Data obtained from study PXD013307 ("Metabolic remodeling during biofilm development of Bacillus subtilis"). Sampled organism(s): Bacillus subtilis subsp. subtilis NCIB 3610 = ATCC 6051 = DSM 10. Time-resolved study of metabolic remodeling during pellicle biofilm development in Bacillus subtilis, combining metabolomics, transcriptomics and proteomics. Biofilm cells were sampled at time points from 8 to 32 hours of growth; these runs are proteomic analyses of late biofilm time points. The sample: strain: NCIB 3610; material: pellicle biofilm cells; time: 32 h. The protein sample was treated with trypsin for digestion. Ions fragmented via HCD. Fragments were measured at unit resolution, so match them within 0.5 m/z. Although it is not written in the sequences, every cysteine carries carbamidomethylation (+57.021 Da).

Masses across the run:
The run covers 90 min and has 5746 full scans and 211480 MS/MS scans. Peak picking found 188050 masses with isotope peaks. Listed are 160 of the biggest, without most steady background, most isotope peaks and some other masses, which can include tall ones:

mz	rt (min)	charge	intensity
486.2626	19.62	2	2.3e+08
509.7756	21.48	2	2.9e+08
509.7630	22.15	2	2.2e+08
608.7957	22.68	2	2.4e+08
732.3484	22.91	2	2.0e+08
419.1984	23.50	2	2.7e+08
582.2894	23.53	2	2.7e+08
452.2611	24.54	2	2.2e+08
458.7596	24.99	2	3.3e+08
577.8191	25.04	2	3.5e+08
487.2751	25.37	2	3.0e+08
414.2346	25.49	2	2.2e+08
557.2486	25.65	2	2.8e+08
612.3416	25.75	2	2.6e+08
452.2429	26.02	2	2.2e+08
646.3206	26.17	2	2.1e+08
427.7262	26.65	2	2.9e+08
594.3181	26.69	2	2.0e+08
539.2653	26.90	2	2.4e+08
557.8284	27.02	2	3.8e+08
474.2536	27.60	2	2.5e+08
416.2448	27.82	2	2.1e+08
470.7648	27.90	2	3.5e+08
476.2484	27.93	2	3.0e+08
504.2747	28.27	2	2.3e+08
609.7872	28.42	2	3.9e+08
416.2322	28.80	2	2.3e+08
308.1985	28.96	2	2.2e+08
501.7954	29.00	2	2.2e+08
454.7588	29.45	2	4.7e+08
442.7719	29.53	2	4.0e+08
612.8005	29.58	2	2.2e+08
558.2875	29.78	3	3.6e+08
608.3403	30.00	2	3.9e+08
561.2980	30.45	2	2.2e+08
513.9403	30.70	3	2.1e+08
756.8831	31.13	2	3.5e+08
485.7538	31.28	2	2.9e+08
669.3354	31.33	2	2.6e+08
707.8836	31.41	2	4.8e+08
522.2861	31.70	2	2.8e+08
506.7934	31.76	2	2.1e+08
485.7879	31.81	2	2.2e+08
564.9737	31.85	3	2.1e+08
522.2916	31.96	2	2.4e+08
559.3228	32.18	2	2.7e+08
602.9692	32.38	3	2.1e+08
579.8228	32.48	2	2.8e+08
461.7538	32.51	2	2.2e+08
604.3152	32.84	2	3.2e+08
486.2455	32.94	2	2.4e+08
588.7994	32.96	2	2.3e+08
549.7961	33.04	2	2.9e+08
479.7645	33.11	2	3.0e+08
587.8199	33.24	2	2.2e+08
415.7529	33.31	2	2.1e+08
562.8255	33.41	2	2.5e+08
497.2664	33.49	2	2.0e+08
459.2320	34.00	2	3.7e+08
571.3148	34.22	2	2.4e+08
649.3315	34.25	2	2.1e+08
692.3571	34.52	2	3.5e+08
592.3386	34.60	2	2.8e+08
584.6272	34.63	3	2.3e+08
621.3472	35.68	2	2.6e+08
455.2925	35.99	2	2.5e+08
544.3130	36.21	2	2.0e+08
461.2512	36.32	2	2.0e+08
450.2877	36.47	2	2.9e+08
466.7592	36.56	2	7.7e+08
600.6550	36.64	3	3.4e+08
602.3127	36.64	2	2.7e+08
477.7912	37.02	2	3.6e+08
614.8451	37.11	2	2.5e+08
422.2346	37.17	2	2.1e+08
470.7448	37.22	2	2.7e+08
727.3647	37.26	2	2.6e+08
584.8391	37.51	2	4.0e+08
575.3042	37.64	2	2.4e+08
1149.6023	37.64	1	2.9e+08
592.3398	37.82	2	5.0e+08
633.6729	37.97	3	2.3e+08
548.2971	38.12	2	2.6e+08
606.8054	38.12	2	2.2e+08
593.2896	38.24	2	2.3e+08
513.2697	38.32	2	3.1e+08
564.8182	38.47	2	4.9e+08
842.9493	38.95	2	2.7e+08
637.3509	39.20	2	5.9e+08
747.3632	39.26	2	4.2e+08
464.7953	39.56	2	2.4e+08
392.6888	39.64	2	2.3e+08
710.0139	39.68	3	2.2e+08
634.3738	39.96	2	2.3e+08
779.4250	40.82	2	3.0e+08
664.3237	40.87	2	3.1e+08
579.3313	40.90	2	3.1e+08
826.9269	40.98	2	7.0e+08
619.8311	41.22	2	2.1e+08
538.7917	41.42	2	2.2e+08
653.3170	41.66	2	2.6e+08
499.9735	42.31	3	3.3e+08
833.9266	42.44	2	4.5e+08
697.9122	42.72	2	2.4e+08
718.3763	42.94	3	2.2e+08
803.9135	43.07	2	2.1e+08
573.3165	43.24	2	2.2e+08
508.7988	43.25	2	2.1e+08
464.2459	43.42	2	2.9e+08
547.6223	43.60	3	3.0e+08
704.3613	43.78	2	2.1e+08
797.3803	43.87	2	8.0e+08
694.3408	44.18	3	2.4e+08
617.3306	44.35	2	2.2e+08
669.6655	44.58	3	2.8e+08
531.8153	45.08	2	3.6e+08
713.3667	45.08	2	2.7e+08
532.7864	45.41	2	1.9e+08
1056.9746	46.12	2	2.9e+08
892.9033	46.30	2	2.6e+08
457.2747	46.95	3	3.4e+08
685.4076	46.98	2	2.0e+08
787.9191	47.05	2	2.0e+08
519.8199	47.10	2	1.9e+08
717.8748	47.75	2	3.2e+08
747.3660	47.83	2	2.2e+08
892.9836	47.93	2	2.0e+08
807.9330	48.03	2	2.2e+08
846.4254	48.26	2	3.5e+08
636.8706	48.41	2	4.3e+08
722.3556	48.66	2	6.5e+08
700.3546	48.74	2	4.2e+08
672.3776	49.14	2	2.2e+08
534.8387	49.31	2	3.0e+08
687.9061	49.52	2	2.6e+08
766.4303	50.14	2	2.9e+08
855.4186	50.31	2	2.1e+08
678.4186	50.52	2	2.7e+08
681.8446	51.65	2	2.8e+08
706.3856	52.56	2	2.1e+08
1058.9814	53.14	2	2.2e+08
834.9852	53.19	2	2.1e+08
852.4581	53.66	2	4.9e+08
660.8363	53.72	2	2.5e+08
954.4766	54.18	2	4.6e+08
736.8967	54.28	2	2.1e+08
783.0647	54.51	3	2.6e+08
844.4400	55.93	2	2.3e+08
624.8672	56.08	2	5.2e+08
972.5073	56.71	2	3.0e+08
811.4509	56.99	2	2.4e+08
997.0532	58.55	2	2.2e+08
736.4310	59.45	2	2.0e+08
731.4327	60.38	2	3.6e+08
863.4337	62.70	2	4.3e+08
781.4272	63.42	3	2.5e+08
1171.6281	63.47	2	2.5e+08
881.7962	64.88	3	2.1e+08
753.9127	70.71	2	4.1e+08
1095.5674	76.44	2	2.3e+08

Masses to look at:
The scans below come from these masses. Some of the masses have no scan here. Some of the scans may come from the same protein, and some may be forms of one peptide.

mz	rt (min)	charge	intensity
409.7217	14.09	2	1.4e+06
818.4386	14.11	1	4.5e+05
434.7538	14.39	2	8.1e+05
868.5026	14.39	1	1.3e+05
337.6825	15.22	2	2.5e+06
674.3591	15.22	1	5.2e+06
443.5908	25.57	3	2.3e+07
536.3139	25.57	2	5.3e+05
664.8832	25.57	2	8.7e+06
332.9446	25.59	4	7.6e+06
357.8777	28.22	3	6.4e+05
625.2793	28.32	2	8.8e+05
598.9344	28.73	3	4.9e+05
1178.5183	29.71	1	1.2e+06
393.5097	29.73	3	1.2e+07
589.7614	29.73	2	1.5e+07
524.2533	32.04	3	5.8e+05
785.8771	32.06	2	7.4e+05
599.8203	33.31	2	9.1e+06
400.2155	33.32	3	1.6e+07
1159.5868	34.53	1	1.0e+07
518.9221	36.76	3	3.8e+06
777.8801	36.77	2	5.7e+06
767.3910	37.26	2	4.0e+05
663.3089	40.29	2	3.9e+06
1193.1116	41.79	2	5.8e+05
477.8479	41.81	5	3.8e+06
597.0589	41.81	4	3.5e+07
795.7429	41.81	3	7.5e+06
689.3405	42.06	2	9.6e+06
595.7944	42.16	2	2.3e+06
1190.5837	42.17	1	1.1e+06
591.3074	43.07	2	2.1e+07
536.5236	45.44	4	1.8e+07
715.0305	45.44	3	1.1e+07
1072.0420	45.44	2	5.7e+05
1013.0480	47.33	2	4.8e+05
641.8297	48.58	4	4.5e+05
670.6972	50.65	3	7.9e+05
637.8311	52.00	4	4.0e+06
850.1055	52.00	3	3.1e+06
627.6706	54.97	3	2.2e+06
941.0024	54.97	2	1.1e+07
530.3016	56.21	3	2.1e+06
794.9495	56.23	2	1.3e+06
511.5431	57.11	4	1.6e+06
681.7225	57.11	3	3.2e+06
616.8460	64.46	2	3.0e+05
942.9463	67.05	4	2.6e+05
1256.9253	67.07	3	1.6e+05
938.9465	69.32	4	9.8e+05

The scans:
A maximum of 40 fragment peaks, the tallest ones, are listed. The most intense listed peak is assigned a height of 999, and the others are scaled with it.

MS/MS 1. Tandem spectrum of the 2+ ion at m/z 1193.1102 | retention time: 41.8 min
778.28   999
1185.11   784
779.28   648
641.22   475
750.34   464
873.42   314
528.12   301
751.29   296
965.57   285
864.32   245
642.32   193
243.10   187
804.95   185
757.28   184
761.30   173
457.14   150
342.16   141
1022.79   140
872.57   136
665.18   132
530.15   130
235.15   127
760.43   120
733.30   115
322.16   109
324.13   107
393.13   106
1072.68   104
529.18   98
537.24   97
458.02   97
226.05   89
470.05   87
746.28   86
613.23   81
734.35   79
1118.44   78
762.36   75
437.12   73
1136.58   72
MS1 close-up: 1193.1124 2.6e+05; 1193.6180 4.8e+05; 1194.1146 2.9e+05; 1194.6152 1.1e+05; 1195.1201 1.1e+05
Annotated peaks:
* 393.13 = y3
* 530.15 = y4
* 757.28 = y6
* 873.42 = y15++
* 1136.58 = y20++
* 243.10 = b2
* 342.16 = b3
* 457.14 = b4
* 528.12 = b5
* 641.22 = b6
* 778.28 = b7
* 226.05 = b2-NH3
* 324.13 = b3-H2O
* 760.43 = b7-H2O
* 761.30 = b7-NH3
* 613.23 = a6
* 750.34 = a7 or b14++
* 529.18 = b5 iso1
* 642.32 = b6 iso1
* 762.36 = b7-NH3 iso1
* 779.28 = b7 iso1
ID: NKVDAIHPGYGFLSENIHFAR
Estimated probability: 99%
Source protein: Pyruvate carboxylase (pyc, Q9KWU4)

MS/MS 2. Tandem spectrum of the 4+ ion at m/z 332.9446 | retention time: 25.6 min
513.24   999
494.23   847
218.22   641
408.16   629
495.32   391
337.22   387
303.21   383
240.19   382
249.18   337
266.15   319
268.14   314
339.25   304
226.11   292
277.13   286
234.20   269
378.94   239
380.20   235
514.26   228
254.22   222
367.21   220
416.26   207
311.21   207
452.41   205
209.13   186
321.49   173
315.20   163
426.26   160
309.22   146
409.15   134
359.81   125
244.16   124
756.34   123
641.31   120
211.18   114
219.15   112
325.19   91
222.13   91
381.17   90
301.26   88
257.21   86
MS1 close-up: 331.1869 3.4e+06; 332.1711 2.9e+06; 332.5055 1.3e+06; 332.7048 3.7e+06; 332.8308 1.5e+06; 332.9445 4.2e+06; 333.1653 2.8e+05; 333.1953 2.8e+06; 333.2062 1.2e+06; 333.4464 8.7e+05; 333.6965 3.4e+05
Annotated peaks:
* 303.21 = y3
* 416.26 = y4
* 513.24 = y5
* 257.21 = y5++
* 641.31 = y6
* 321.49 = y6++
* 756.34 = y7
* 378.94 = y7++
* 452.41 = y8++
* 426.26 = b4
* 240.19 = b2-H2O
* 514.26 = y5 iso1
ID: EKPAFDKPLGVK
Estimated probability: 99%
Source protein: Pyruvate carboxylase (pyc, Q9KWU4)

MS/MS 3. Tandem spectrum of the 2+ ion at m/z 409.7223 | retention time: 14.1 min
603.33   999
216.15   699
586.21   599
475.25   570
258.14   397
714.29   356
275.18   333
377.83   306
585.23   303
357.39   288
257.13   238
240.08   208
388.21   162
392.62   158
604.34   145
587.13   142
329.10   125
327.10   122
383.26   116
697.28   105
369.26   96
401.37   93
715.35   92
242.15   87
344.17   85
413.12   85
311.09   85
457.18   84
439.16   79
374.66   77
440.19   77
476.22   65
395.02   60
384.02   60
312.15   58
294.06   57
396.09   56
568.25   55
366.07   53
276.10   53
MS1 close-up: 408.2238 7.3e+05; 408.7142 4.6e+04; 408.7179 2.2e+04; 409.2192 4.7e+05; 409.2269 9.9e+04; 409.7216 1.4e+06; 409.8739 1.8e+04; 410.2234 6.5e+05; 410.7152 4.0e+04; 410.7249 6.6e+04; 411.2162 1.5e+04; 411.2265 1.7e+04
Annotated peaks:
* 275.18 = y2
* 388.21 = y3
* 475.25 = y4
* 603.33 = y5
* 216.15 = b2
* 344.17 = b3
* 257.13 = y2-H2O
* 258.14 = y2-NH3
* 357.39 = y6-H2O++
* 327.10 = b3-NH3
* 413.12 = b4-H2O
* 476.22 = y4 iso1
* 604.34 = y5 iso1
ID: SQQSIQK
Estimated probability: 99%
Source protein: Pyruvate carboxylase (pyc, Q9KWU4)

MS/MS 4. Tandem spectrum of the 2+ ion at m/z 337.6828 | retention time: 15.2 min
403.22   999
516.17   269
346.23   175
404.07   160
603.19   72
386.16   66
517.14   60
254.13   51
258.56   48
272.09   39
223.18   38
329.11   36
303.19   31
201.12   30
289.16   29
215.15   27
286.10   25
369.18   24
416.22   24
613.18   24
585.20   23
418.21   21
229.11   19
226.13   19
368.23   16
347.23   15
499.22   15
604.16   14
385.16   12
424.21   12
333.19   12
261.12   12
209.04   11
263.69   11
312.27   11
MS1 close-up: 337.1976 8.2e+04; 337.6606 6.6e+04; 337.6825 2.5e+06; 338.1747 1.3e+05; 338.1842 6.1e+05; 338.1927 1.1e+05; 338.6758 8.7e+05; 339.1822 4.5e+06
Annotated peaks:
* 289.16 = y3
* 346.23 = y4
* 403.22 = y5
* 516.17 = y6
* 258.56 = y6++
* 603.19 = y7
* 215.15 = y2-NH3
* 585.20 = y7-H2O
* 254.13 = b3-H2O
* 404.07 = y5 iso1
* 517.14 = y6 iso1
* 604.16 = y7 iso1
ID: ASLGGGGR
Estimated probability: 99%
Source protein: Pyruvate carboxylase (pyc, Q9KWU4)

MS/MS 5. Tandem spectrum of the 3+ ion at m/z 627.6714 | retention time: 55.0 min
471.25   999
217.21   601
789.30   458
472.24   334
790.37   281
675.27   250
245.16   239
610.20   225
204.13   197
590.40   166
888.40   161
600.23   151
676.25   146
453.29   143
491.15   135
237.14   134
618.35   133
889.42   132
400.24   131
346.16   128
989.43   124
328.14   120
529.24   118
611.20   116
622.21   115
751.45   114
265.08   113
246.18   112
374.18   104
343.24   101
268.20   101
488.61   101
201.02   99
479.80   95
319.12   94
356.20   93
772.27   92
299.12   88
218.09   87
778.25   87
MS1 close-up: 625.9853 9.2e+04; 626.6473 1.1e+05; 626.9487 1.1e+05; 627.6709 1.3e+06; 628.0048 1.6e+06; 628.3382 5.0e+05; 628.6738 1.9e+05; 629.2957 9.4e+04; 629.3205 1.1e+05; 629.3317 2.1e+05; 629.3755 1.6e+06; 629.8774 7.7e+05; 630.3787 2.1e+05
Annotated peaks:
* 204.13 = y2
* 374.18 = y4
* 471.25 = y5
* 618.35 = y6
* 675.27 = y7
* 789.30 = y8
* 888.40 = y9
* 989.43 = y10
* 245.16 = b2
* 346.16 = b3
* 622.21 = b5
* 299.12 = y3-H2O
* 356.20 = y4-H2O
* 453.29 = y5-H2O
* 600.23 = y6-H2O
* 772.27 = y8-NH3
* 328.14 = b3-H2O
* 491.15 = b4-H2O
* 217.21 = a2
* 472.24 = y5 iso1
* 676.25 = y7 iso1
* 790.37 = y8 iso1
ID: MLTYIGNVTVNGFPGIGK
Estimated probability: 99%
Source protein: Pyruvate carboxylase (pyc, Q9KWU4)

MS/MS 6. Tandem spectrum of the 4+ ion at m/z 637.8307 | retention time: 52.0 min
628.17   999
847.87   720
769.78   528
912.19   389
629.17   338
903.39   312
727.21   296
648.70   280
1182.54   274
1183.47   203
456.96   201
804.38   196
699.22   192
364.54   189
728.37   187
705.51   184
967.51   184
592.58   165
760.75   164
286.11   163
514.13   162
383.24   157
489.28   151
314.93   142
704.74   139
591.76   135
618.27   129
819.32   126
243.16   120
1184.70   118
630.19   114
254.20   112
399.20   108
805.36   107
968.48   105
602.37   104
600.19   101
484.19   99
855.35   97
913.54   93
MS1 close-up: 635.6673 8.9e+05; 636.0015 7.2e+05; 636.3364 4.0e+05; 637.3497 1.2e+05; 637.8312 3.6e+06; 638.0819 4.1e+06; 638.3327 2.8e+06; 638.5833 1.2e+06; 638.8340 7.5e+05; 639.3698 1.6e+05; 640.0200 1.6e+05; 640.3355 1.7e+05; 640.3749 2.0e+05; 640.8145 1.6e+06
Annotated peaks:
* 489.28 = y4
* 618.27 = y5
* 804.38 = y6
* 967.51 = y7
* 484.19 = y7++
* 1182.54 = y9
* 591.76 = y9++
* 648.70 = y10++
* 704.74 = y11++
* 769.78 = y12++
* 819.32 = y13++
* 847.87 = y14++
* 254.20 = b2
* 383.24 = b3
* 514.13 = b4
* 628.17 = b5
* 314.93 = b5++
* 727.21 = b6
* 855.35 = b7
* 456.96 = b8++
* 286.11 = y2-NH3
* 699.22 = a6
* 600.19 = a5 or y5-H2O
* 629.17 = b5 iso1
* 805.36 = y6 iso1
* 968.48 = y7 iso1
* 1183.47 = y9 iso1
ID: RPEMNVQGVELLSQYWESVRK
Estimated probability: 99%
Source protein: Pyruvate carboxylase (pyc, Q9KWU4)

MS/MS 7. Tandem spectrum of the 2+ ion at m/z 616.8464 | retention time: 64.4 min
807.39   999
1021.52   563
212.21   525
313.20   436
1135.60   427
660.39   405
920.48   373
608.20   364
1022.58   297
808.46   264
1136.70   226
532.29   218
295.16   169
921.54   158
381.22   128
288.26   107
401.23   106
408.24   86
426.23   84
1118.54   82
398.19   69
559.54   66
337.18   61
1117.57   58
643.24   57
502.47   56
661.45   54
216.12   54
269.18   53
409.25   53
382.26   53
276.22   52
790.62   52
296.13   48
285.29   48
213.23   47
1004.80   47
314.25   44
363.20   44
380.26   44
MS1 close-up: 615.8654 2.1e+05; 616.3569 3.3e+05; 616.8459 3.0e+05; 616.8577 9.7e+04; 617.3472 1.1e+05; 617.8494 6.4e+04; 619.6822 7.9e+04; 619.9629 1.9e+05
Annotated peaks:
* 288.26 = y2
* 401.23 = y3
* 532.29 = y4
* 660.39 = y5
* 807.39 = y6
* 920.48 = y7
* 1021.52 = y8
* 1135.60 = y9
* 212.21 = b2
* 313.20 = b3
* 426.23 = b4
* 643.24 = y5-NH3
* 1117.57 = y9-H2O
* 1118.54 = y9-NH3
* 295.16 = b3-H2O
* 408.24 = b4-H2O
* 398.19 = a4
* 608.20 = precursor-H2O++
* 661.45 = y5 iso1
* 808.46 = y6 iso1
* 921.54 = y7 iso1
* 1022.58 = y8 iso1
* 1136.70 = y9 iso1
ID: PNTLFQMLLR
Estimated probability: 99%
Source protein: Pyruvate carboxylase (pyc, Q9KWU4)

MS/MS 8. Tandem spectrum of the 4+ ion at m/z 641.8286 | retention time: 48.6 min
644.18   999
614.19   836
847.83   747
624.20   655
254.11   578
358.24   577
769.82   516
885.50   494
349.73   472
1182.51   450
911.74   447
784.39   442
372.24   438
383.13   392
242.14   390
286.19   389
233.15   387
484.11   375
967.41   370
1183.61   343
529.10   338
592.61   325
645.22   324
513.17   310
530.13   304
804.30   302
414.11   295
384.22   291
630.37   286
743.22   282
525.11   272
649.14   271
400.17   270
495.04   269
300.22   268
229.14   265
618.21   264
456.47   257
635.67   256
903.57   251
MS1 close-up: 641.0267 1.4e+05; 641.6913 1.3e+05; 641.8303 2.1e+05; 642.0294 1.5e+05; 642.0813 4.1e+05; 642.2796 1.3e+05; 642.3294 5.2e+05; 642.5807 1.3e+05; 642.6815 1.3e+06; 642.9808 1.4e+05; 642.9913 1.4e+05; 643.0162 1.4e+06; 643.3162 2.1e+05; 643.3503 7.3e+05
Against scan 6, this peptide measures about 15.99 Da heavier. Shared peaks include that scan's b2, b3, y5, y6, y7, y9, y12++ and y14++. Moved by the same mass: that scan's b5 to 644.18, b6 to 743.22.
Annotated peaks:
* 618.21 = y5
* 804.30 = y6
* 967.41 = y7
* 1182.51 = y9
* 769.82 = y12++
* 847.83 = y14++
* 911.74 = y15++
* 254.11 = b2
* 383.13 = b3
* 644.18 = b5
* 743.22 = b6
* 372.24 = b6++
* 635.67 = b11++
* 513.17 = b4-NH3 or y12+++
* 645.22 = b5 iso1
* 1183.61 = y9 iso1
ID: RPEM[Oxidation]NVQGVELLSQYWESVRK
Estimated probability: 99%
Source protein: Pyruvate carboxylase (pyc, Q9KWU4)

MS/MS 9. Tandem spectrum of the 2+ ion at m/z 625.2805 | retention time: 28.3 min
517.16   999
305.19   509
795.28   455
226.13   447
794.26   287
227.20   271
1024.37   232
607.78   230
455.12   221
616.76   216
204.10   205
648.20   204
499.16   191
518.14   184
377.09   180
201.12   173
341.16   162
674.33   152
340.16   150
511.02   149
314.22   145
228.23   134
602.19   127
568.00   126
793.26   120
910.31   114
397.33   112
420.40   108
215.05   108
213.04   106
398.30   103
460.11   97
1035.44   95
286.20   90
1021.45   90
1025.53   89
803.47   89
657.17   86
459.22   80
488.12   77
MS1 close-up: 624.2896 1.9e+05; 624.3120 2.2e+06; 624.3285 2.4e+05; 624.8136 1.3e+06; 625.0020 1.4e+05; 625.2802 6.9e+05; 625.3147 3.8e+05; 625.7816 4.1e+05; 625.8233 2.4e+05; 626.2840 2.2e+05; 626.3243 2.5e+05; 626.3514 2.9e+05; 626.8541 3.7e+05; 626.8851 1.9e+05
Annotated peaks:
* 204.10 = y2
* 305.19 = y3
* 517.16 = y5
* 648.20 = y6
* 795.28 = y7
* 910.31 = y8
* 1024.37 = y9
* 226.13 = b2
* 340.16 = b3
* 455.12 = b4
* 602.19 = b5
* 499.16 = y5-H2O
* 518.14 = y5 iso1
* 1025.53 = y9 iso1
ID: PQNDFMPDTGK
Estimated probability: 99%
Source protein: Pyruvate carboxylase (pyc, Q9KWU4)

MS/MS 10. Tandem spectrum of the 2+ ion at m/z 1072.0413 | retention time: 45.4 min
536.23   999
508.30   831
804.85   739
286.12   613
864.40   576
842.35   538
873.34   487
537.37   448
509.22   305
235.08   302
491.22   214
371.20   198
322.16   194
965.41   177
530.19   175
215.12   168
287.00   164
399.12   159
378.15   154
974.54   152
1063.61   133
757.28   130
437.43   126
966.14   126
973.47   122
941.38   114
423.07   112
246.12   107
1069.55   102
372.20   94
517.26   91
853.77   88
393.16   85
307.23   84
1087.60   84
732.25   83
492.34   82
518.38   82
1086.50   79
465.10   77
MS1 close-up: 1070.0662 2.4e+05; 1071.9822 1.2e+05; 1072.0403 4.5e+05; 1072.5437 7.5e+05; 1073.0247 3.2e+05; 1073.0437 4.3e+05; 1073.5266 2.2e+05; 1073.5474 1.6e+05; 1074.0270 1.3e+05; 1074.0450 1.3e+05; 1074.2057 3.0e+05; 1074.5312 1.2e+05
Against scan 1, this peptide measures about 242.14 Da lighter. Shared peaks include scan 1's y3, y4, y6 and y15++. Moved by the same mass: that scan's b4 to 215.12 (b2 here), b5 to 286.12 (b3 here), b6 to 399.12 (b4 here), b7 to 536.23 (b5 here).
Annotated peaks:
* 246.12 = y2
* 393.16 = y3
* 530.19 = y4
* 757.28 = y6
* 973.47 = y8
* 1086.50 = y9
* 804.85 = y14++
* 873.34 = y15++
* 215.12 = b2
* 286.12 = b3
* 399.12 = b4
* 536.23 = b5
* 1069.55 = y9-NH3
* 371.20 = a4
* 508.30 = a5
* 537.37 = b5 iso1
ID: VDAIHPGYGFLSENIHFAR
Estimated probability: 99%
Source protein: Pyruvate carboxylase (pyc, Q9KWU4)

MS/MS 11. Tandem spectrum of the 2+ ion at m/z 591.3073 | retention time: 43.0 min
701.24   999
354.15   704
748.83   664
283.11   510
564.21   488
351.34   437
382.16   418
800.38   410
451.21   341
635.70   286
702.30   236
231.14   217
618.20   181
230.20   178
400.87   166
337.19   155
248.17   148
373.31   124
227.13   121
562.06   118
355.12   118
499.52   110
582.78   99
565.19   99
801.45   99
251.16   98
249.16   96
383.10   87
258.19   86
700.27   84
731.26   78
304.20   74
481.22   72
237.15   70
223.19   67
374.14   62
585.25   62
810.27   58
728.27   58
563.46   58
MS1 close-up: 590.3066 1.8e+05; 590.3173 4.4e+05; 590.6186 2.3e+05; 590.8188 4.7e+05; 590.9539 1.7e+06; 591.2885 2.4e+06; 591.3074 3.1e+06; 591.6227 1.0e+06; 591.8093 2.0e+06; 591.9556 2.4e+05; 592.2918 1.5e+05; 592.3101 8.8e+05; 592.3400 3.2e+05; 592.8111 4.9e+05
Annotated peaks:
* 304.20 = y2
* 451.21 = y3
* 564.21 = y4
* 701.24 = y5
* 351.34 = y5++
* 800.38 = y6
* 400.87 = y6++
* 283.11 = b3
* 382.16 = b4
* 481.22 = b5
* 618.20 = b6
* 731.26 = b7
* 354.15 = a4
* 383.10 = b4 iso1
* 565.19 = y4 iso1
* 702.30 = y5 iso1
* 801.45 = y6 iso1
ID: [Gln->pyro-Glu]-QGNVVHLFER
Estimated probability: 99%
Source protein: Pyruvate carboxylase (pyc, Q9KWU4)

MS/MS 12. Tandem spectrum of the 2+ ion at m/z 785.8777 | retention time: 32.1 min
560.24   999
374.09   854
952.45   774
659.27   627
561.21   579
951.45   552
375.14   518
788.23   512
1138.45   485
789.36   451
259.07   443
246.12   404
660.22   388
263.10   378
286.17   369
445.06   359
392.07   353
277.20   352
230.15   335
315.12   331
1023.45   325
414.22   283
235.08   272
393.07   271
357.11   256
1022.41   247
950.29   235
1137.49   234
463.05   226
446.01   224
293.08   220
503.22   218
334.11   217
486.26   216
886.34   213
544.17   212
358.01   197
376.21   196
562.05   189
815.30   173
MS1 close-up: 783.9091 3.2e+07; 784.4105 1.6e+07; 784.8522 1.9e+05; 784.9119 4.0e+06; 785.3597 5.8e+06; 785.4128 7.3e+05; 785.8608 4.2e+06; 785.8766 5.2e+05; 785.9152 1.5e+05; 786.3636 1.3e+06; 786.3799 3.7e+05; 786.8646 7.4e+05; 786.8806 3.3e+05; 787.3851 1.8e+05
Annotated peaks:
* 950.29 = y8
* 230.15 = b2
* 560.24 = b9++
ID: TKYDLAYYTSM[Oxidation]AK
Estimated probability: 90%
Source protein: Pyruvate carboxylase (pyc, Q9KWU4)

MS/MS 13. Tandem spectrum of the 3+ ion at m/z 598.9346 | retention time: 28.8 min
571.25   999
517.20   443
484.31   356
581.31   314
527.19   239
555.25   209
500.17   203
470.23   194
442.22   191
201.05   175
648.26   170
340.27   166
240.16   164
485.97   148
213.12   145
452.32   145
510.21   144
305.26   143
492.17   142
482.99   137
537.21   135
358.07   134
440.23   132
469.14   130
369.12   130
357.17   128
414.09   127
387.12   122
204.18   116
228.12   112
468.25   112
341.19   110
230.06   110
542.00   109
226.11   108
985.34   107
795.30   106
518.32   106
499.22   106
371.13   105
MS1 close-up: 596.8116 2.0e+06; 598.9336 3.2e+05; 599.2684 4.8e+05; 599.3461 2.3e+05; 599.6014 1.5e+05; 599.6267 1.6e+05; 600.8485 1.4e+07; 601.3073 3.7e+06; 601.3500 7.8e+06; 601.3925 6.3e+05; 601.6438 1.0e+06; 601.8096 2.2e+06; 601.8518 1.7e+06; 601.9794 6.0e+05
Compared with scan 9, the neutral mass is about 545.24 Da heavier. Shared peaks include scan 9's y2, y3, y5, y6 and y7.
Annotated peaks:
* 204.18 = y2
* 305.26 = y3
* 517.20 = y5
* 648.26 = y6
* 795.30 = y7
* 201.05 = b2
* 499.22 = y5-H2O
* 500.17 = y5-NH3
* 518.32 = y5 iso1
ID: VTTEDPQNDFMPDTGK
Estimated probability: 90%
Source protein: Pyruvate carboxylase (pyc, Q9KWU4)

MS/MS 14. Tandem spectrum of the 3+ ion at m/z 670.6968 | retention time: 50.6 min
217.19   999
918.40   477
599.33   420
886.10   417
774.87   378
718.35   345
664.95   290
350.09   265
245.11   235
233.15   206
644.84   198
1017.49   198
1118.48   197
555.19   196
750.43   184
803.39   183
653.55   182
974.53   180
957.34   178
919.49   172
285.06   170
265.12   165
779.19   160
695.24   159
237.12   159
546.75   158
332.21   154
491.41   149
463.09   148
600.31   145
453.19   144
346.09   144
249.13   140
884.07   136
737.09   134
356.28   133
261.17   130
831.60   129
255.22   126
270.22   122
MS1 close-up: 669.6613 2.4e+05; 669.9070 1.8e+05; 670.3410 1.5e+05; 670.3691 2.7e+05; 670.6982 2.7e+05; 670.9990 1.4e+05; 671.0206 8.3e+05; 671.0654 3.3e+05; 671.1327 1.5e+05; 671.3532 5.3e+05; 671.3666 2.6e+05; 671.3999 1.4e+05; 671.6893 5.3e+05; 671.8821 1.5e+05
Relative to scan 5, the neutral mass is about 129.08 Da heavier. Recurring here: scan 5's b2 and b3. Shifted by that mass: that scan's y8 to 918.40 (y9 here), y9 to 1017.49 (y10 here), y10 to 1118.48 (y11 here).
Annotated peaks:
* 332.21 = y3
* 599.33 = y6
* 803.39 = y8
* 918.40 = y9
* 1017.49 = y10
* 1118.48 = y11
* 695.24 = y14++
* 245.11 = b2
* 346.09 = b3
* 255.22 = b4++
* 546.75 = b10++
* 217.19 = a2
* 774.87 = b15-H2O++ or b15-NH3++
* 664.95 = precursor-H2O+++
* 600.31 = y6 iso1
* 919.49 = y9 iso1
ID: MLTYIGNVTVN[Deamidated]GFPGIGKK
Estimated probability: 98%
Source protein: Pyruvate carboxylase (pyc, Q9KWU4)

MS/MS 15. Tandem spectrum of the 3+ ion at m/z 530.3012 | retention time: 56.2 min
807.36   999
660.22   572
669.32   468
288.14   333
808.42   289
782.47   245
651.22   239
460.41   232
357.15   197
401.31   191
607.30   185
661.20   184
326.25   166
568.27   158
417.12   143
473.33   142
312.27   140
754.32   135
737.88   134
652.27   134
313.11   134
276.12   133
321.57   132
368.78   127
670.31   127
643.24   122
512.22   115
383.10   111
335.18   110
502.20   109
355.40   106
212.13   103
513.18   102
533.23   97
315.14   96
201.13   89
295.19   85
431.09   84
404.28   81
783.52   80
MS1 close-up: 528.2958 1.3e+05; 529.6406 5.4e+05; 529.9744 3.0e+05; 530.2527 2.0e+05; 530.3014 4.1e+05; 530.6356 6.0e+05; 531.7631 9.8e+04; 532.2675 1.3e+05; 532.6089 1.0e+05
Against scan 7, this peptide measures about 356.20 Da heavier. Shared peaks include that scan's y2, y3, y5 and y6. Moved by the same mass: scan 7's b3 to 669.32 (b6 here), b4 to 782.47 (b7 here).
Annotated peaks:
* 288.14 = y2
* 401.31 = y3
* 201.13 = y3++
* 660.22 = y5
* 807.36 = y6
* 404.28 = y6++
* 357.15 = b3
* 669.32 = b6
* 335.18 = b6++
* 782.47 = b7
* 326.25 = b6-H2O++
* 568.27 = b5 or y9++
* 651.22 = b11++ or b6-H2O
* 661.20 = y5 iso1
* 670.31 = b6 iso1
* 783.52 = b7 iso1
* 808.42 = y6 iso1
ID: KEVPNTLFQMLLR
Estimated probability: 99%
Source protein: Pyruvate carboxylase (pyc, Q9KWU4)

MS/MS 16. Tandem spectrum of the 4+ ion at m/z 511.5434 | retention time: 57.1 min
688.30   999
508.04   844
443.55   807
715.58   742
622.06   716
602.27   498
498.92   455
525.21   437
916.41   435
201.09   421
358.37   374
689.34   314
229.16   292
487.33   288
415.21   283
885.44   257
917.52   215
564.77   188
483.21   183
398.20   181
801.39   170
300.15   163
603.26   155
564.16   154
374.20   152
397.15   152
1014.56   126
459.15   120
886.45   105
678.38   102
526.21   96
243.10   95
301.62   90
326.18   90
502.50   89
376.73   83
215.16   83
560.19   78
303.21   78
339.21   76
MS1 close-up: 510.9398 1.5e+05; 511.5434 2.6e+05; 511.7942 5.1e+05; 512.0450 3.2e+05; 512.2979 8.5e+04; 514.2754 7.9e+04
Annotated peaks:
* 303.21 = y2
* 374.20 = y3
* 487.33 = y4
* 602.27 = y5
* 301.62 = y5++
* 715.58 = y6
* 358.37 = y6++
* 885.44 = y8
* 1014.56 = y9
* 508.04 = y9++
* 564.77 = y10++
* 376.73 = y10+++
* 622.06 = y11++
* 678.38 = y12++
* 339.21 = b3
* 525.21 = b5
* 688.30 = b6
* 801.39 = b7
* 916.41 = b8
* 459.15 = b8++
* 498.92 = y9-H2O++
* 415.21 = y11+++ or y7++
* 526.21 = b5 iso1
* 603.26 = y5 iso1
* 689.34 = b6 iso1
* 886.45 = y8 iso1
* 917.52 = b8 iso1
ID: KPIDAYLDIEGIIDIAKR
Estimated probability: 99%
Source protein: Pyruvate carboxylase (pyc, Q9KWU4)

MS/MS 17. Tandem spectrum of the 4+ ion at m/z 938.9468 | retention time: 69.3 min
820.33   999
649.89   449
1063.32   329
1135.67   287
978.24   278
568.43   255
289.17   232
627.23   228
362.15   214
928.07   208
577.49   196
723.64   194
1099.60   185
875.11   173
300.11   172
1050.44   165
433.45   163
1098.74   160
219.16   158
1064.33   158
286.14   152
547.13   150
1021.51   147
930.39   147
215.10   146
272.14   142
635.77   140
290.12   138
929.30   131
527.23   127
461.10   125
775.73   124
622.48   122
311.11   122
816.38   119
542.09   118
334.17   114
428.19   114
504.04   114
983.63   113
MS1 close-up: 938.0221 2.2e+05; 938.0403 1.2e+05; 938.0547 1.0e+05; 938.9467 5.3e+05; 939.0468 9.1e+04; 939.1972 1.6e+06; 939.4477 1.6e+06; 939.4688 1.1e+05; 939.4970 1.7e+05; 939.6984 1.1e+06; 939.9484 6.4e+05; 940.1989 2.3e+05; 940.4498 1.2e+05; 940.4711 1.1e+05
Annotated peaks:
* 461.10 = y4
* 820.33 = y15++
* 978.24 = y18++
* 1063.32 = y20++
* 1098.74 = y21++
* 300.11 = b3
* 428.19 = b5
* 527.23 = b6
* 983.63 = b10
* 1135.67 = b12-H2O
* 272.14 = a3 or y2-H2O
ID: AVEAGVDIIDVAVSSMAGLTSQPSASGFYHAMEGNDR
Estimated probability: 90%
Source protein: Pyruvate carboxylase (pyc, Q9KWU4)

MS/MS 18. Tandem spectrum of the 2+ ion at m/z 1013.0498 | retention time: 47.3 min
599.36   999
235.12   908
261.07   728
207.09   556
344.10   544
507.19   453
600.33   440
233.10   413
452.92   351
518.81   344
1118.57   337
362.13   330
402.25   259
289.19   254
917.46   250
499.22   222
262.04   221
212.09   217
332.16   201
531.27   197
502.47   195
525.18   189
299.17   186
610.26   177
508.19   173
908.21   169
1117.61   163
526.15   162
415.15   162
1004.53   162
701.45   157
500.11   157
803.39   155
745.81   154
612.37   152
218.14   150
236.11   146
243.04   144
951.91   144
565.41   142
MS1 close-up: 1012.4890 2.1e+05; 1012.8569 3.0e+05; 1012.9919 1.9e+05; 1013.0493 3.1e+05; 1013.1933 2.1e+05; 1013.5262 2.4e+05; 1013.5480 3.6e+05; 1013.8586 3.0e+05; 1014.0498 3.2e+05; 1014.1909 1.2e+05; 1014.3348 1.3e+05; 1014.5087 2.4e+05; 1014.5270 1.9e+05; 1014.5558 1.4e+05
Relative to scan 14, this peptide measures about 15.02 Da heavier. Shared peaks include scan 14's y3, y6 and y8.
Annotated peaks:
* 332.16 = y3
* 502.47 = y5
* 599.36 = y6
* 803.39 = y8
* 917.46 = y9
* 1117.61 = y11
* 261.07 = b2
* 362.13 = b3
* 525.18 = b4
* 243.04 = b2-H2O
* 344.10 = b3-H2O
* 507.19 = b4-H2O
* 233.10 = a2
* 610.26 = a5
* 508.19 = b4-H2O iso1
* 600.33 = y6 iso1
ID: M[Oxidation]LTYIGNVTVNGFPGIGKK
Estimated probability: 99%
Source protein: Pyruvate carboxylase (pyc, Q9KWU4)

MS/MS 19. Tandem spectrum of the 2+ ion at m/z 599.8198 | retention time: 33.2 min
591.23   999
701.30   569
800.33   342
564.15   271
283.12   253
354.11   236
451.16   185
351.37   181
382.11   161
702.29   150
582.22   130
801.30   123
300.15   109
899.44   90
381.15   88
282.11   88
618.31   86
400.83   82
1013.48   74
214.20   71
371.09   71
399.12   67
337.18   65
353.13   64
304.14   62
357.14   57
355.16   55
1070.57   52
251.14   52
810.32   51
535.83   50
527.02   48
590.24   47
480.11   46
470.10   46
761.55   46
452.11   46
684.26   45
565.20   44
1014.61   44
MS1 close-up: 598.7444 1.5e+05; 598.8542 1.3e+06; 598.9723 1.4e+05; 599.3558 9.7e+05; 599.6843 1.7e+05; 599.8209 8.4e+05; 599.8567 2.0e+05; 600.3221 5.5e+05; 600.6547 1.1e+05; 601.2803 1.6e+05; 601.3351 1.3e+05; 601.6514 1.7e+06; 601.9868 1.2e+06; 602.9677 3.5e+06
Relative to scan 11, this peptide measures about 17.02 Da heavier. The peaks in common include scan 11's y2, y3, y4, y5, y5++, y6 and y6++. Moved by the same mass: scan 11's b3 to 300.15, b4 to 399.12.
Annotated peaks:
* 304.14 = y2
* 451.16 = y3
* 564.15 = y4
* 701.30 = y5
* 351.37 = y5++
* 800.33 = y6
* 400.83 = y6++
* 899.44 = y7
* 1013.48 = y8
* 1070.57 = y9
* 535.83 = y9++
* 300.15 = b3
* 399.12 = b4
* 684.26 = y5-NH3
* 282.11 = b3-H2O
* 283.12 = b3-NH3
* 381.15 = b4-H2O
* 382.11 = b4-NH3
* 480.11 = b5-H2O
* 618.31 = b6-NH3
* 371.09 = a4
* 591.23 = precursor-H2O++
* 452.11 = y3 iso1
* 565.20 = y4 iso1
* 702.29 = y5 iso1
* 801.30 = y6 iso1
* 1014.61 = y8 iso1
ID: QGNVVHLFER
Estimated probability: 99%
Source protein: Pyruvate carboxylase (pyc, Q9KWU4)

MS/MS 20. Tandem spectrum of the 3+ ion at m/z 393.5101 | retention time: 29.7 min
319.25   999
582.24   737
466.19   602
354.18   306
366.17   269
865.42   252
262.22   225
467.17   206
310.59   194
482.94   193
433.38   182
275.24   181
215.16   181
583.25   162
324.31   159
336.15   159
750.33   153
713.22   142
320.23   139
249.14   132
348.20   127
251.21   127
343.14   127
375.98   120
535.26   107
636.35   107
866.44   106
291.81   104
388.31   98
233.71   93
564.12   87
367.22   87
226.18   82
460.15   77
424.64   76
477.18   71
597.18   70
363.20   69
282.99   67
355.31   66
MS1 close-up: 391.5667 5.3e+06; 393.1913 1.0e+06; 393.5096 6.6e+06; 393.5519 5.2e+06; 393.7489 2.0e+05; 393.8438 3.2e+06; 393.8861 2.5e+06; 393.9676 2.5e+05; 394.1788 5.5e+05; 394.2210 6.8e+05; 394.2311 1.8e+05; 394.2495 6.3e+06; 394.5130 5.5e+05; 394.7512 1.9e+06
Annotated peaks:
* 262.22 = y2
* 319.25 = y3
* 466.19 = y4
* 233.71 = y4++
* 597.18 = y5
* 354.18 = b3
* 582.24 = b5
* 291.81 = b5++
* 713.22 = b6
* 336.15 = b3-H2O
* 355.31 = b3 iso1
* 583.25 = b5 iso1
ID: SEHLDMFGDK
Estimated probability: 99%
Source protein: Pyruvate carboxylase (pyc, Q9KWU4)

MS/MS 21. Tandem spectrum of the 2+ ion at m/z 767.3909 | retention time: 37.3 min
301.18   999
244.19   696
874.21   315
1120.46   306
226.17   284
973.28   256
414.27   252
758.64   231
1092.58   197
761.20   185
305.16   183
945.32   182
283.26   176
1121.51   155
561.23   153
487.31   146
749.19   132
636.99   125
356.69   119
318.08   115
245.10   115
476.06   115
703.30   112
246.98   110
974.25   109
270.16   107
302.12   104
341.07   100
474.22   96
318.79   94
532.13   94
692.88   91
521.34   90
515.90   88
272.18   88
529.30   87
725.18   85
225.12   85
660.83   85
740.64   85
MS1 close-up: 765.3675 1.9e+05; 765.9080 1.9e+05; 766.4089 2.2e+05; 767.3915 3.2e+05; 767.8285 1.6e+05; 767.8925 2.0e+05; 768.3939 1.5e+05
Annotated peaks:
* 244.19 = y2
* 301.18 = y3
* 414.27 = y4
* 561.23 = y5
* 761.20 = b6
* 874.21 = b7
* 973.28 = b8
* 487.31 = b8++
* 1120.46 = b9
* 226.17 = y2-H2O
* 283.26 = y3-H2O
* 758.64 = precursor-H2O++
* 974.25 = b8 iso1
* 1121.51 = b9 iso1
ID: RCEEEGIVFIGPK
Estimated probability: 99%
Source protein: Pyruvate carboxylase (pyc, Q9KWU4)

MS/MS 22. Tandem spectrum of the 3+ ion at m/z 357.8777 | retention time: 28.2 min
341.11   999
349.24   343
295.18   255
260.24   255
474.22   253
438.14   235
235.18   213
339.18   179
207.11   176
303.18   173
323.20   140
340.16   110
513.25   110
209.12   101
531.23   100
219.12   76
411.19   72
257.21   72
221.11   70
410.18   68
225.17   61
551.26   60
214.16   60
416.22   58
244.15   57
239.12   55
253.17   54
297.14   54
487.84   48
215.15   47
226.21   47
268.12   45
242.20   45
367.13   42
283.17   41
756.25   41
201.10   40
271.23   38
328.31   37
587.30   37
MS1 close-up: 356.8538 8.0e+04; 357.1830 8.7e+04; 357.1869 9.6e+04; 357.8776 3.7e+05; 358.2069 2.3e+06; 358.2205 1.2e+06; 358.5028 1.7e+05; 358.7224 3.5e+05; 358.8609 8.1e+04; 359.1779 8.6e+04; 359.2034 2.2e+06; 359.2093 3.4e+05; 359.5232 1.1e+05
Compared with scan 2, this peptide measures about 257.14 Da lighter. Recurring here: scan 2's y3, y4, y5 and y5++.
Annotated peaks:
* 303.18 = y3
* 416.22 = y4
* 513.25 = y5
* 257.21 = y5++
* 487.84 = y9++
ID: PAFDKPLGVK
Estimated probability: 50%
Source protein: Pyruvate carboxylase (pyc, Q9KWU4), if the peptide is right

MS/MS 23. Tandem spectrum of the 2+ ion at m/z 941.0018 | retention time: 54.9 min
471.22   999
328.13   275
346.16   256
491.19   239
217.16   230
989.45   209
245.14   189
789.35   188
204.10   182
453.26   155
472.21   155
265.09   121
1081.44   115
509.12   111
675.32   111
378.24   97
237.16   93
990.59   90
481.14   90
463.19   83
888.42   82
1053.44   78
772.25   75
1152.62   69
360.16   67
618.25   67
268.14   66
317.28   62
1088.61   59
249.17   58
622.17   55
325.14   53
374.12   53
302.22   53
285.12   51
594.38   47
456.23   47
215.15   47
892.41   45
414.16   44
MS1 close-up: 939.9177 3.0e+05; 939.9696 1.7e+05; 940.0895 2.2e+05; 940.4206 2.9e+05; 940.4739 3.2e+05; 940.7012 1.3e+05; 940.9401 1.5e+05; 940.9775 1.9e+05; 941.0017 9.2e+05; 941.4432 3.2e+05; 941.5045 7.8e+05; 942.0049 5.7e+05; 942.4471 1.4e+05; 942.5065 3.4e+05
Same neutral mass as scan 5, at another charge and at about the same time. Shared peaks include scan 5's y2, y4, y5, y6, y7, y8, y9 and y10.
Annotated peaks:
* 204.10 = y2
* 317.28 = y3
* 374.12 = y4
* 471.22 = y5
* 618.25 = y6
* 675.32 = y7
* 789.35 = y8
* 888.42 = y9
* 989.45 = y10
* 1088.61 = y11
* 245.14 = b2
* 346.16 = b3
* 509.12 = b4
* 622.17 = b5
* 892.41 = b8
* 453.26 = y5-H2O
* 772.25 = y8-NH3
* 328.13 = b3-H2O
* 491.19 = b4-H2O
* 217.16 = a2
* 481.14 = a4
* 594.38 = a5
* 472.21 = y5 iso1
* 990.59 = y10 iso1
ID: MLTYIGNVTVNGFPGIGK
Estimated probability: 99%
Source protein: Pyruvate carboxylase (pyc, Q9KWU4)

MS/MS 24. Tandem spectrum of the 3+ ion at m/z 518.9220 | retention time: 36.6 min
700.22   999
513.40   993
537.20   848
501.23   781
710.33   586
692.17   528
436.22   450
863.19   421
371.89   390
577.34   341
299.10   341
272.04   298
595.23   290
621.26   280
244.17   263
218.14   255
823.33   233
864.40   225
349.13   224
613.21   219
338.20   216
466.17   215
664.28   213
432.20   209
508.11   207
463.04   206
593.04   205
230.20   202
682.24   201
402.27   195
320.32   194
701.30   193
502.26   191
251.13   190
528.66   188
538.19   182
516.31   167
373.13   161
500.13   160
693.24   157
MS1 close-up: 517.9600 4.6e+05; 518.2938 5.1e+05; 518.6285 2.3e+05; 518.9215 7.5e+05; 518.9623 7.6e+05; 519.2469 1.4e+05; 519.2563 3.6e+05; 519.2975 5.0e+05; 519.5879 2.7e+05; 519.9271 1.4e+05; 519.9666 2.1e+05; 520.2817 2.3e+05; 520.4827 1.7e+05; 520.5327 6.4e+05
Annotated peaks:
* 218.14 = y2
* 349.13 = y3
* 436.22 = y4
* 537.20 = y5
* 700.22 = y6
* 863.19 = y7
* 432.20 = y7++
* 230.20 = b2
* 508.11 = b4
* 621.26 = b5
* 692.17 = b6
* 538.19 = y5 iso1
* 693.24 = b6 iso1
* 701.30 = y6 iso1
ID: TKYDLAYYTSMAK
Estimated probability: 99%
Source protein: Pyruvate carboxylase (pyc, Q9KWU4)

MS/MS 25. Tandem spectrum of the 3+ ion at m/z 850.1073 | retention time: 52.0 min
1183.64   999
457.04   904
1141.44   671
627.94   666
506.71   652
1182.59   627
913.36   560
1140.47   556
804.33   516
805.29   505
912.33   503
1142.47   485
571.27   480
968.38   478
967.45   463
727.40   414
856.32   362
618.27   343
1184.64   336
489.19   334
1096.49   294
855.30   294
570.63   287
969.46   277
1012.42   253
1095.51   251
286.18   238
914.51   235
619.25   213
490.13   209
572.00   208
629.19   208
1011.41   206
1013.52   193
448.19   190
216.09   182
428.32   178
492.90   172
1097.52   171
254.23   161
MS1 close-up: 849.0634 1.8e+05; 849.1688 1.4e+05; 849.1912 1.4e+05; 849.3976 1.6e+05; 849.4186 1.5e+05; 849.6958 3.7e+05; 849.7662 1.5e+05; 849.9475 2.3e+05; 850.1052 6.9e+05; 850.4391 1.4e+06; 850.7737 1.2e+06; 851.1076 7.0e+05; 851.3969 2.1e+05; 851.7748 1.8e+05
Same neutral mass as scan 6, at another charge and at about the same time. Shared peaks include that scan's b7, y4, y5, y6, y7 and y9.
Annotated peaks:
* 489.19 = y4
* 618.27 = y5
* 804.33 = y6
* 967.45 = y7
* 1095.51 = y8
* 1182.59 = y9
* 855.30 = b7
* 428.32 = b7++
* 912.33 = b8
* 1011.41 = b9
* 506.71 = b9++
* 1140.47 = b10
* 571.27 = b10++
* 727.40 = b13++
* 286.18 = y2-NH3
ID: RPEMNVQGVELLSQYWESVRK
Estimated probability: 99%
Source protein: Pyruvate carboxylase (pyc, Q9KWU4)

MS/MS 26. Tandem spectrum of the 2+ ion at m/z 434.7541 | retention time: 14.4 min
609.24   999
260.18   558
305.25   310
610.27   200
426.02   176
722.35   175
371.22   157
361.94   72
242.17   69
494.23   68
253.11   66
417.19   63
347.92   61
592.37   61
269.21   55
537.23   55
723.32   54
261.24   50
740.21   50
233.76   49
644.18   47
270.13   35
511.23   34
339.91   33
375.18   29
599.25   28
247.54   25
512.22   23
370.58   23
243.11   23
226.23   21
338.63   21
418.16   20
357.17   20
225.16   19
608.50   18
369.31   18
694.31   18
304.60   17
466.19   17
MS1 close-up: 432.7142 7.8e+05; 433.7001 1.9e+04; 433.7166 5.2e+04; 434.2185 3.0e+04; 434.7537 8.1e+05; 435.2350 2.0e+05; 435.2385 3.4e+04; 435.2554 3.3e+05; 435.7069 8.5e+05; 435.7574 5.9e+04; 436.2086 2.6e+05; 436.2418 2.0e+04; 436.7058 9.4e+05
Annotated peaks:
* 260.18 = y2
* 375.18 = y3
* 599.25 = y5
* 270.13 = b2
* 609.24 = b5
* 305.25 = b5++
* 722.35 = b6
* 253.11 = b2-NH3
* 426.02 = precursor-H2O++
* 610.27 = b5 iso1
* 723.32 = b6 iso1
ID: IRSHDLK
Estimated probability: 99%
Source protein: Pyruvate carboxylase (pyc, Q9KWU4)

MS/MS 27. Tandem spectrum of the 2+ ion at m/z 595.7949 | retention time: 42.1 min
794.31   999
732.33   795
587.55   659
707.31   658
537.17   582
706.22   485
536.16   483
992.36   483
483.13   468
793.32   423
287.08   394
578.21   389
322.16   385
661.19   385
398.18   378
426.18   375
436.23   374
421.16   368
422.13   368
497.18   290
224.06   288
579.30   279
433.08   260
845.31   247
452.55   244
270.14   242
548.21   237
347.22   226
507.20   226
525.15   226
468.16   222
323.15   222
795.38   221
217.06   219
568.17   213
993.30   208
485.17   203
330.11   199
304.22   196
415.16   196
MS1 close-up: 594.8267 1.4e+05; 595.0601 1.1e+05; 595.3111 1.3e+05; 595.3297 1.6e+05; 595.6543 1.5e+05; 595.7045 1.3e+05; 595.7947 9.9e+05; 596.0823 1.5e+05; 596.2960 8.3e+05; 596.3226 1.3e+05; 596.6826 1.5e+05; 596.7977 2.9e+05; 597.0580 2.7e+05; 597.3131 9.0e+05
Annotated peaks:
* 322.16 = y2
* 421.16 = y3
* 536.16 = y4
* 706.22 = y6
* 793.32 = y7
* 992.36 = y9
* 270.14 = b3
* 398.18 = b4
* 485.17 = b5
* 304.22 = y2-H2O
* 468.16 = b5-NH3
* 525.15 = b6-NH3
* 587.55 = precursor-NH3++
* 993.30 = y9 iso1
ID: [Gln->pyro-Glu]-QSAQSGIDVFR
Estimated probability: 99%
Source protein: Pyruvate carboxylase (pyc, Q9KWU4)

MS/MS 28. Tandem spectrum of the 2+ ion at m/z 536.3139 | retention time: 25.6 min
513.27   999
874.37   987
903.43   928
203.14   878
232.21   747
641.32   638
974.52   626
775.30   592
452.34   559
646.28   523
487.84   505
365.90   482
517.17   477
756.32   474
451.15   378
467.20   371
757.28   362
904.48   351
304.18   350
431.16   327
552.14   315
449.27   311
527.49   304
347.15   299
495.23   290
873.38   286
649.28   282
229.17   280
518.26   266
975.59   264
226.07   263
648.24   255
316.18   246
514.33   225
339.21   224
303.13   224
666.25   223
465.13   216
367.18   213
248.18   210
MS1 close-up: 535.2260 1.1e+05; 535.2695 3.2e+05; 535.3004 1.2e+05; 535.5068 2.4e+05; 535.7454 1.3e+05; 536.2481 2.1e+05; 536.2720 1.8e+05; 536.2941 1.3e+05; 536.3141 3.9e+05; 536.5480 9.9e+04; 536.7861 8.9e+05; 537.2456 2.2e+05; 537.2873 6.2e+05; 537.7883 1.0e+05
Compared with scan 2, this peptide measures about 257.14 Da lighter. Recurring here: scan 2's y3, y5, y6, y7 and y8++.
Annotated peaks:
* 303.13 = y3
* 513.27 = y5
* 641.32 = y6
* 756.32 = y7
* 903.43 = y8
* 452.34 = y8++
* 974.52 = y9
* 487.84 = y9++
* 316.18 = b3
* 431.16 = b4
* 229.17 = y2-NH3
* 495.23 = y5-H2O
* 527.49 = precursor-H2O++
* 514.33 = y5 iso1
* 904.48 = y8 iso1
* 975.59 = y9 iso1
ID: PAFDKPLGVK
Estimated probability: 99%
Source protein: Pyruvate carboxylase (pyc, Q9KWU4)

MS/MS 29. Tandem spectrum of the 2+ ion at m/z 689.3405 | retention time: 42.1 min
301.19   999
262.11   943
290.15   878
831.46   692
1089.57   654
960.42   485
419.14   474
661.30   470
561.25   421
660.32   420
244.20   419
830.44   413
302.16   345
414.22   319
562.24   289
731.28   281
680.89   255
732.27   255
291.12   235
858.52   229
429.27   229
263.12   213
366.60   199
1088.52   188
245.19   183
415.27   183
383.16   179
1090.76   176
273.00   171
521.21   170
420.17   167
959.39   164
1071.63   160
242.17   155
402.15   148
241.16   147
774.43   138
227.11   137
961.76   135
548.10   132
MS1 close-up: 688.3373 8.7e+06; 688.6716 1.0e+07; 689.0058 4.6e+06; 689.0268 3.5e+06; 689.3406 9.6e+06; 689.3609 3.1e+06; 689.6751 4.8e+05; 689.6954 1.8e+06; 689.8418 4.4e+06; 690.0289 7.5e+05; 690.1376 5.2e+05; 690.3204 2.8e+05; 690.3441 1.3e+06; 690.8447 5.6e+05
Relative to scan 21, this peptide measures about 156.10 Da lighter. Shared peaks include scan 21's y2, y3, y4 and y5.
Annotated peaks:
* 244.20 = y2
* 301.19 = y3
* 414.22 = y4
* 561.25 = y5
* 660.32 = y6
* 830.44 = y8
* 959.39 = y9
* 1088.52 = y10
* 290.15 = b2
* 419.14 = b3
* 548.10 = b4
* 227.11 = y2-NH3
* 273.00 = b2-NH3
* 262.11 = a2
* 420.17 = b3 iso1
ID: CEEEGIVFIGPK
Estimated probability: 99%
Source protein: Pyruvate carboxylase (pyc, Q9KWU4)

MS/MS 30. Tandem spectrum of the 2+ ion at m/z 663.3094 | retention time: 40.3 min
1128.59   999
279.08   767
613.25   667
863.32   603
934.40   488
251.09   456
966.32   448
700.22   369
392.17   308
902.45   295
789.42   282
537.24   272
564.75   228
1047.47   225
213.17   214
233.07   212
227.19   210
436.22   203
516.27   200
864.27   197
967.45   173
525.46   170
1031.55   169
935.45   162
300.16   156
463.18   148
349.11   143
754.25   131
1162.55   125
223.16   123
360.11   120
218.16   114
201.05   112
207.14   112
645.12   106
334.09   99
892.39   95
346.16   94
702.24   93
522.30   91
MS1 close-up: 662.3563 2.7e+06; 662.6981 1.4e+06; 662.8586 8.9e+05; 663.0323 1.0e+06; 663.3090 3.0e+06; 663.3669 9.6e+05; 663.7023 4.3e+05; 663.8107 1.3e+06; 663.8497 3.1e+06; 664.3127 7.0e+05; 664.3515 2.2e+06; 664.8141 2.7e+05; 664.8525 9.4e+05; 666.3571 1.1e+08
Compared with scan 24, the neutral mass is about 229.14 Da lighter. Recurring here: scan 24's y2, y3, y4, y5, y6 and y7. Shifted by that mass: that scan's b4 to 279.08 (b2 here), b5 to 392.17 (b3 here), b6 to 463.18 (b4 here).
Annotated peaks:
* 218.16 = y2
* 349.11 = y3
* 436.22 = y4
* 537.24 = y5
* 700.22 = y6
* 863.32 = y7
* 934.40 = y8
* 1047.47 = y9
* 1162.55 = y10
* 279.08 = b2
* 392.17 = b3
* 463.18 = b4
* 789.42 = b6
* 201.05 = y2-NH3
* 251.09 = a2
* 864.27 = y7 iso1
* 935.45 = y8 iso1
ID: YDLAYYTSMAK
Estimated probability: 99%
Source protein: Pyruvate carboxylase (pyc, Q9KWU4)

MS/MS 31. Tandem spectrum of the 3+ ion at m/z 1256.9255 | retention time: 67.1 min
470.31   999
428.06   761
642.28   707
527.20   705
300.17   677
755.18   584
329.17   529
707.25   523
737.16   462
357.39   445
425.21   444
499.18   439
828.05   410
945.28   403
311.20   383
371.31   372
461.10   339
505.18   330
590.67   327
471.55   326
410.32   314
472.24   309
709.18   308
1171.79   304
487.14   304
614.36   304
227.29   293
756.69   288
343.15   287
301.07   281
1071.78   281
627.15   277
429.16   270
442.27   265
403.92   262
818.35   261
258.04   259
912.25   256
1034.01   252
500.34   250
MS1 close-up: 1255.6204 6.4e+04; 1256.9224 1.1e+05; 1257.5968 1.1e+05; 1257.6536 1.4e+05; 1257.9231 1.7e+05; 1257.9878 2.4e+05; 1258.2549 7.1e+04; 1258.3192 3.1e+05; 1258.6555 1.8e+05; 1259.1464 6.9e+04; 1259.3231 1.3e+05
Against scan 17, this peptide measures about 16.00 Da heavier. Recurring here: scan 17's b3, b5, b6 and y4. Shifted by that mass, divided by the ion's charge: scan 17's y15++ to 828.05.
Annotated peaks:
* 403.92 = y3
* 461.10 = y4
* 737.16 = y6
* 945.28 = y8
* 828.05 = y15++
* 1171.79 = y22++
* 300.17 = b3
* 371.31 = b4
* 428.06 = b5
* 527.20 = b6
* 642.28 = b7
* 755.18 = b8
* 343.15 = a4
* 429.16 = b5 iso1
ID: AVEAGVDIIDVAVSSMAGLTSQPSASGFYHAM[Oxidation]EGNDR
Estimated probability: 90%
Source protein: Pyruvate carboxylase (pyc, Q9KWU4)

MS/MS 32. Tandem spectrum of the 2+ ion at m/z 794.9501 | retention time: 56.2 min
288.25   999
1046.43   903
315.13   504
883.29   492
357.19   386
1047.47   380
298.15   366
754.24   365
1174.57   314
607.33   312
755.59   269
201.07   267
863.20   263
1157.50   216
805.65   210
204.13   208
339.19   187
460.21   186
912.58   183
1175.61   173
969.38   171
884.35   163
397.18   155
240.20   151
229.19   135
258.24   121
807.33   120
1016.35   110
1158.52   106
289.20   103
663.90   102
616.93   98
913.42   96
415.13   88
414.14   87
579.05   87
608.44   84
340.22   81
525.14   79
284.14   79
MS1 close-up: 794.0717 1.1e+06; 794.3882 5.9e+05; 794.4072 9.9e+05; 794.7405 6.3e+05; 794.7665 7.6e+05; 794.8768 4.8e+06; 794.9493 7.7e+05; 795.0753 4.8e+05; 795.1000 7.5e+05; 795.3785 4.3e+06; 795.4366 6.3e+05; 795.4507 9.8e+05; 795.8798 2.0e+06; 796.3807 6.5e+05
The same neutral mass as scan 15, in a different charge state and at about the same time. The peaks in common include scan 15's b3, y2 and y6.
Annotated peaks:
* 288.25 = y2
* 807.33 = y6
* 616.93 = y10++
* 258.24 = b2
* 357.19 = b3
* 240.20 = b2-H2O
* 339.19 = b3-H2O
* 912.58 = b8-NH3
* 913.42 = b8-NH3 iso1
ID: KEVPNTLFQMLLR
Estimated probability: 90%
Source protein: Pyruvate carboxylase (pyc, Q9KWU4)

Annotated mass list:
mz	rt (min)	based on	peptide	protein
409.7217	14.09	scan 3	SQQSIQK	pyc
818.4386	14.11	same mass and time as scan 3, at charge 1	SQQSIQK	pyc
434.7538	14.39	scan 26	IRSHDLK	pyc
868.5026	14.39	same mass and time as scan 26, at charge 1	IRSHDLK	pyc
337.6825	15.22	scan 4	ASLGGGGR	pyc
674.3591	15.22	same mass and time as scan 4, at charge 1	ASLGGGGR	pyc
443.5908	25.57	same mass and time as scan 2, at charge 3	EKPAFDKPLGVK	pyc
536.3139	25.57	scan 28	PAFDKPLGVK	pyc
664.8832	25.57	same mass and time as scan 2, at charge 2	EKPAFDKPLGVK	pyc
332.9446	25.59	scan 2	EKPAFDKPLGVK	pyc
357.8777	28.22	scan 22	PAFDKPLGVK (uncertain)	pyc, if the peptide is right
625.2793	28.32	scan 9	PQNDFMPDTGK	pyc
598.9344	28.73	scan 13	VTTEDPQNDFMPDTGK	pyc
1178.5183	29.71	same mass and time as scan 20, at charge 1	SEHLDMFGDK	pyc
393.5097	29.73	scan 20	SEHLDMFGDK	pyc
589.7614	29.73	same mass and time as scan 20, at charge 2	SEHLDMFGDK	pyc
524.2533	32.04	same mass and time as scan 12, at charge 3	TKYDLAYYTSM[Oxidation]AK	pyc
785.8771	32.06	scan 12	TKYDLAYYTSM[Oxidation]AK	pyc
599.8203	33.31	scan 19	QGNVVHLFER	pyc
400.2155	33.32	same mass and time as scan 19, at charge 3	QGNVVHLFER	pyc
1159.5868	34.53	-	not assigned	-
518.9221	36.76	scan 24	TKYDLAYYTSMAK	pyc
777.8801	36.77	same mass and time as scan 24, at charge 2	TKYDLAYYTSMAK	pyc
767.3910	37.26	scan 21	RCEEEGIVFIGPK	pyc
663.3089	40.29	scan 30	YDLAYYTSMAK	pyc
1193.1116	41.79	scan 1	NKVDAIHPGYGFLSENIHFAR	pyc
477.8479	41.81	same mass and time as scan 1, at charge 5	NKVDAIHPGYGFLSENIHFAR	pyc
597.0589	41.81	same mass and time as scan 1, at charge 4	NKVDAIHPGYGFLSENIHFAR	pyc
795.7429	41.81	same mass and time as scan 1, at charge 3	NKVDAIHPGYGFLSENIHFAR	pyc
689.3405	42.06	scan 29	CEEEGIVFIGPK	pyc
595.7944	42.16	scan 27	[Gln->pyro-Glu]-QSAQSGIDVFR	pyc
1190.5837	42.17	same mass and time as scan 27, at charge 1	[Gln->pyro-Glu]-QSAQSGIDVFR	pyc
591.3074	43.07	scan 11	[Gln->pyro-Glu]-QGNVVHLFER	pyc
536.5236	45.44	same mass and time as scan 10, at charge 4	VDAIHPGYGFLSENIHFAR	pyc
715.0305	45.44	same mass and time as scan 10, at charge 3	VDAIHPGYGFLSENIHFAR	pyc
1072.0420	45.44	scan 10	VDAIHPGYGFLSENIHFAR	pyc
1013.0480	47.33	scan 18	M[Oxidation]LTYIGNVTVNGFPGIGKK	pyc
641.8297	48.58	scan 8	RPEM[Oxidation]NVQGVELLSQYWESVRK	pyc
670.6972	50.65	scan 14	MLTYIGNVTVN[Deamidated]GFPGIGKK	pyc
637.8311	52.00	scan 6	RPEMNVQGVELLSQYWESVRK	pyc
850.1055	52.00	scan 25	RPEMNVQGVELLSQYWESVRK	pyc
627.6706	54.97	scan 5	MLTYIGNVTVNGFPGIGK	pyc
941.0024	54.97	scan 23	MLTYIGNVTVNGFPGIGK	pyc
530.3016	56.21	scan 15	KEVPNTLFQMLLR	pyc
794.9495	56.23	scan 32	KEVPNTLFQMLLR	pyc
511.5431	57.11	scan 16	KPIDAYLDIEGIIDIAKR	pyc
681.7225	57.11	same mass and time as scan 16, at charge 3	KPIDAYLDIEGIIDIAKR	pyc
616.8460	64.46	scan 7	PNTLFQMLLR	pyc
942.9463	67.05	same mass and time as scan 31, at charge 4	AVEAGVDIIDVAVSSMAGLTSQPSASGFYHAM[Oxidation]EGNDR	pyc
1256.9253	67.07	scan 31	AVEAGVDIIDVAVSSMAGLTSQPSASGFYHAM[Oxidation]EGNDR	pyc
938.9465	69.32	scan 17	AVEAGVDIIDVAVSSMAGLTSQPSASGFYHAMEGNDR	pyc

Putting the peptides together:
- Scans 1, 2, 3, 4, 5, 6, 7, 8, 9, 10, 11, 12, 13, 14, 15, 16, 17, 18, 19, 20, 21, 23, 24, 25, 26, 27, 28, 29, 30, 31 and 32: 23 peptides of Pyruvate carboxylase (pyc, Q9KWU4). These scans cover residues 2-8, 60-121, 164-171, 223-232, 349-364, 471-501, 553-559, 603-615, 636-646, 687-699 and 756-813 of its 1148 residues. Scan 22 may belong here too.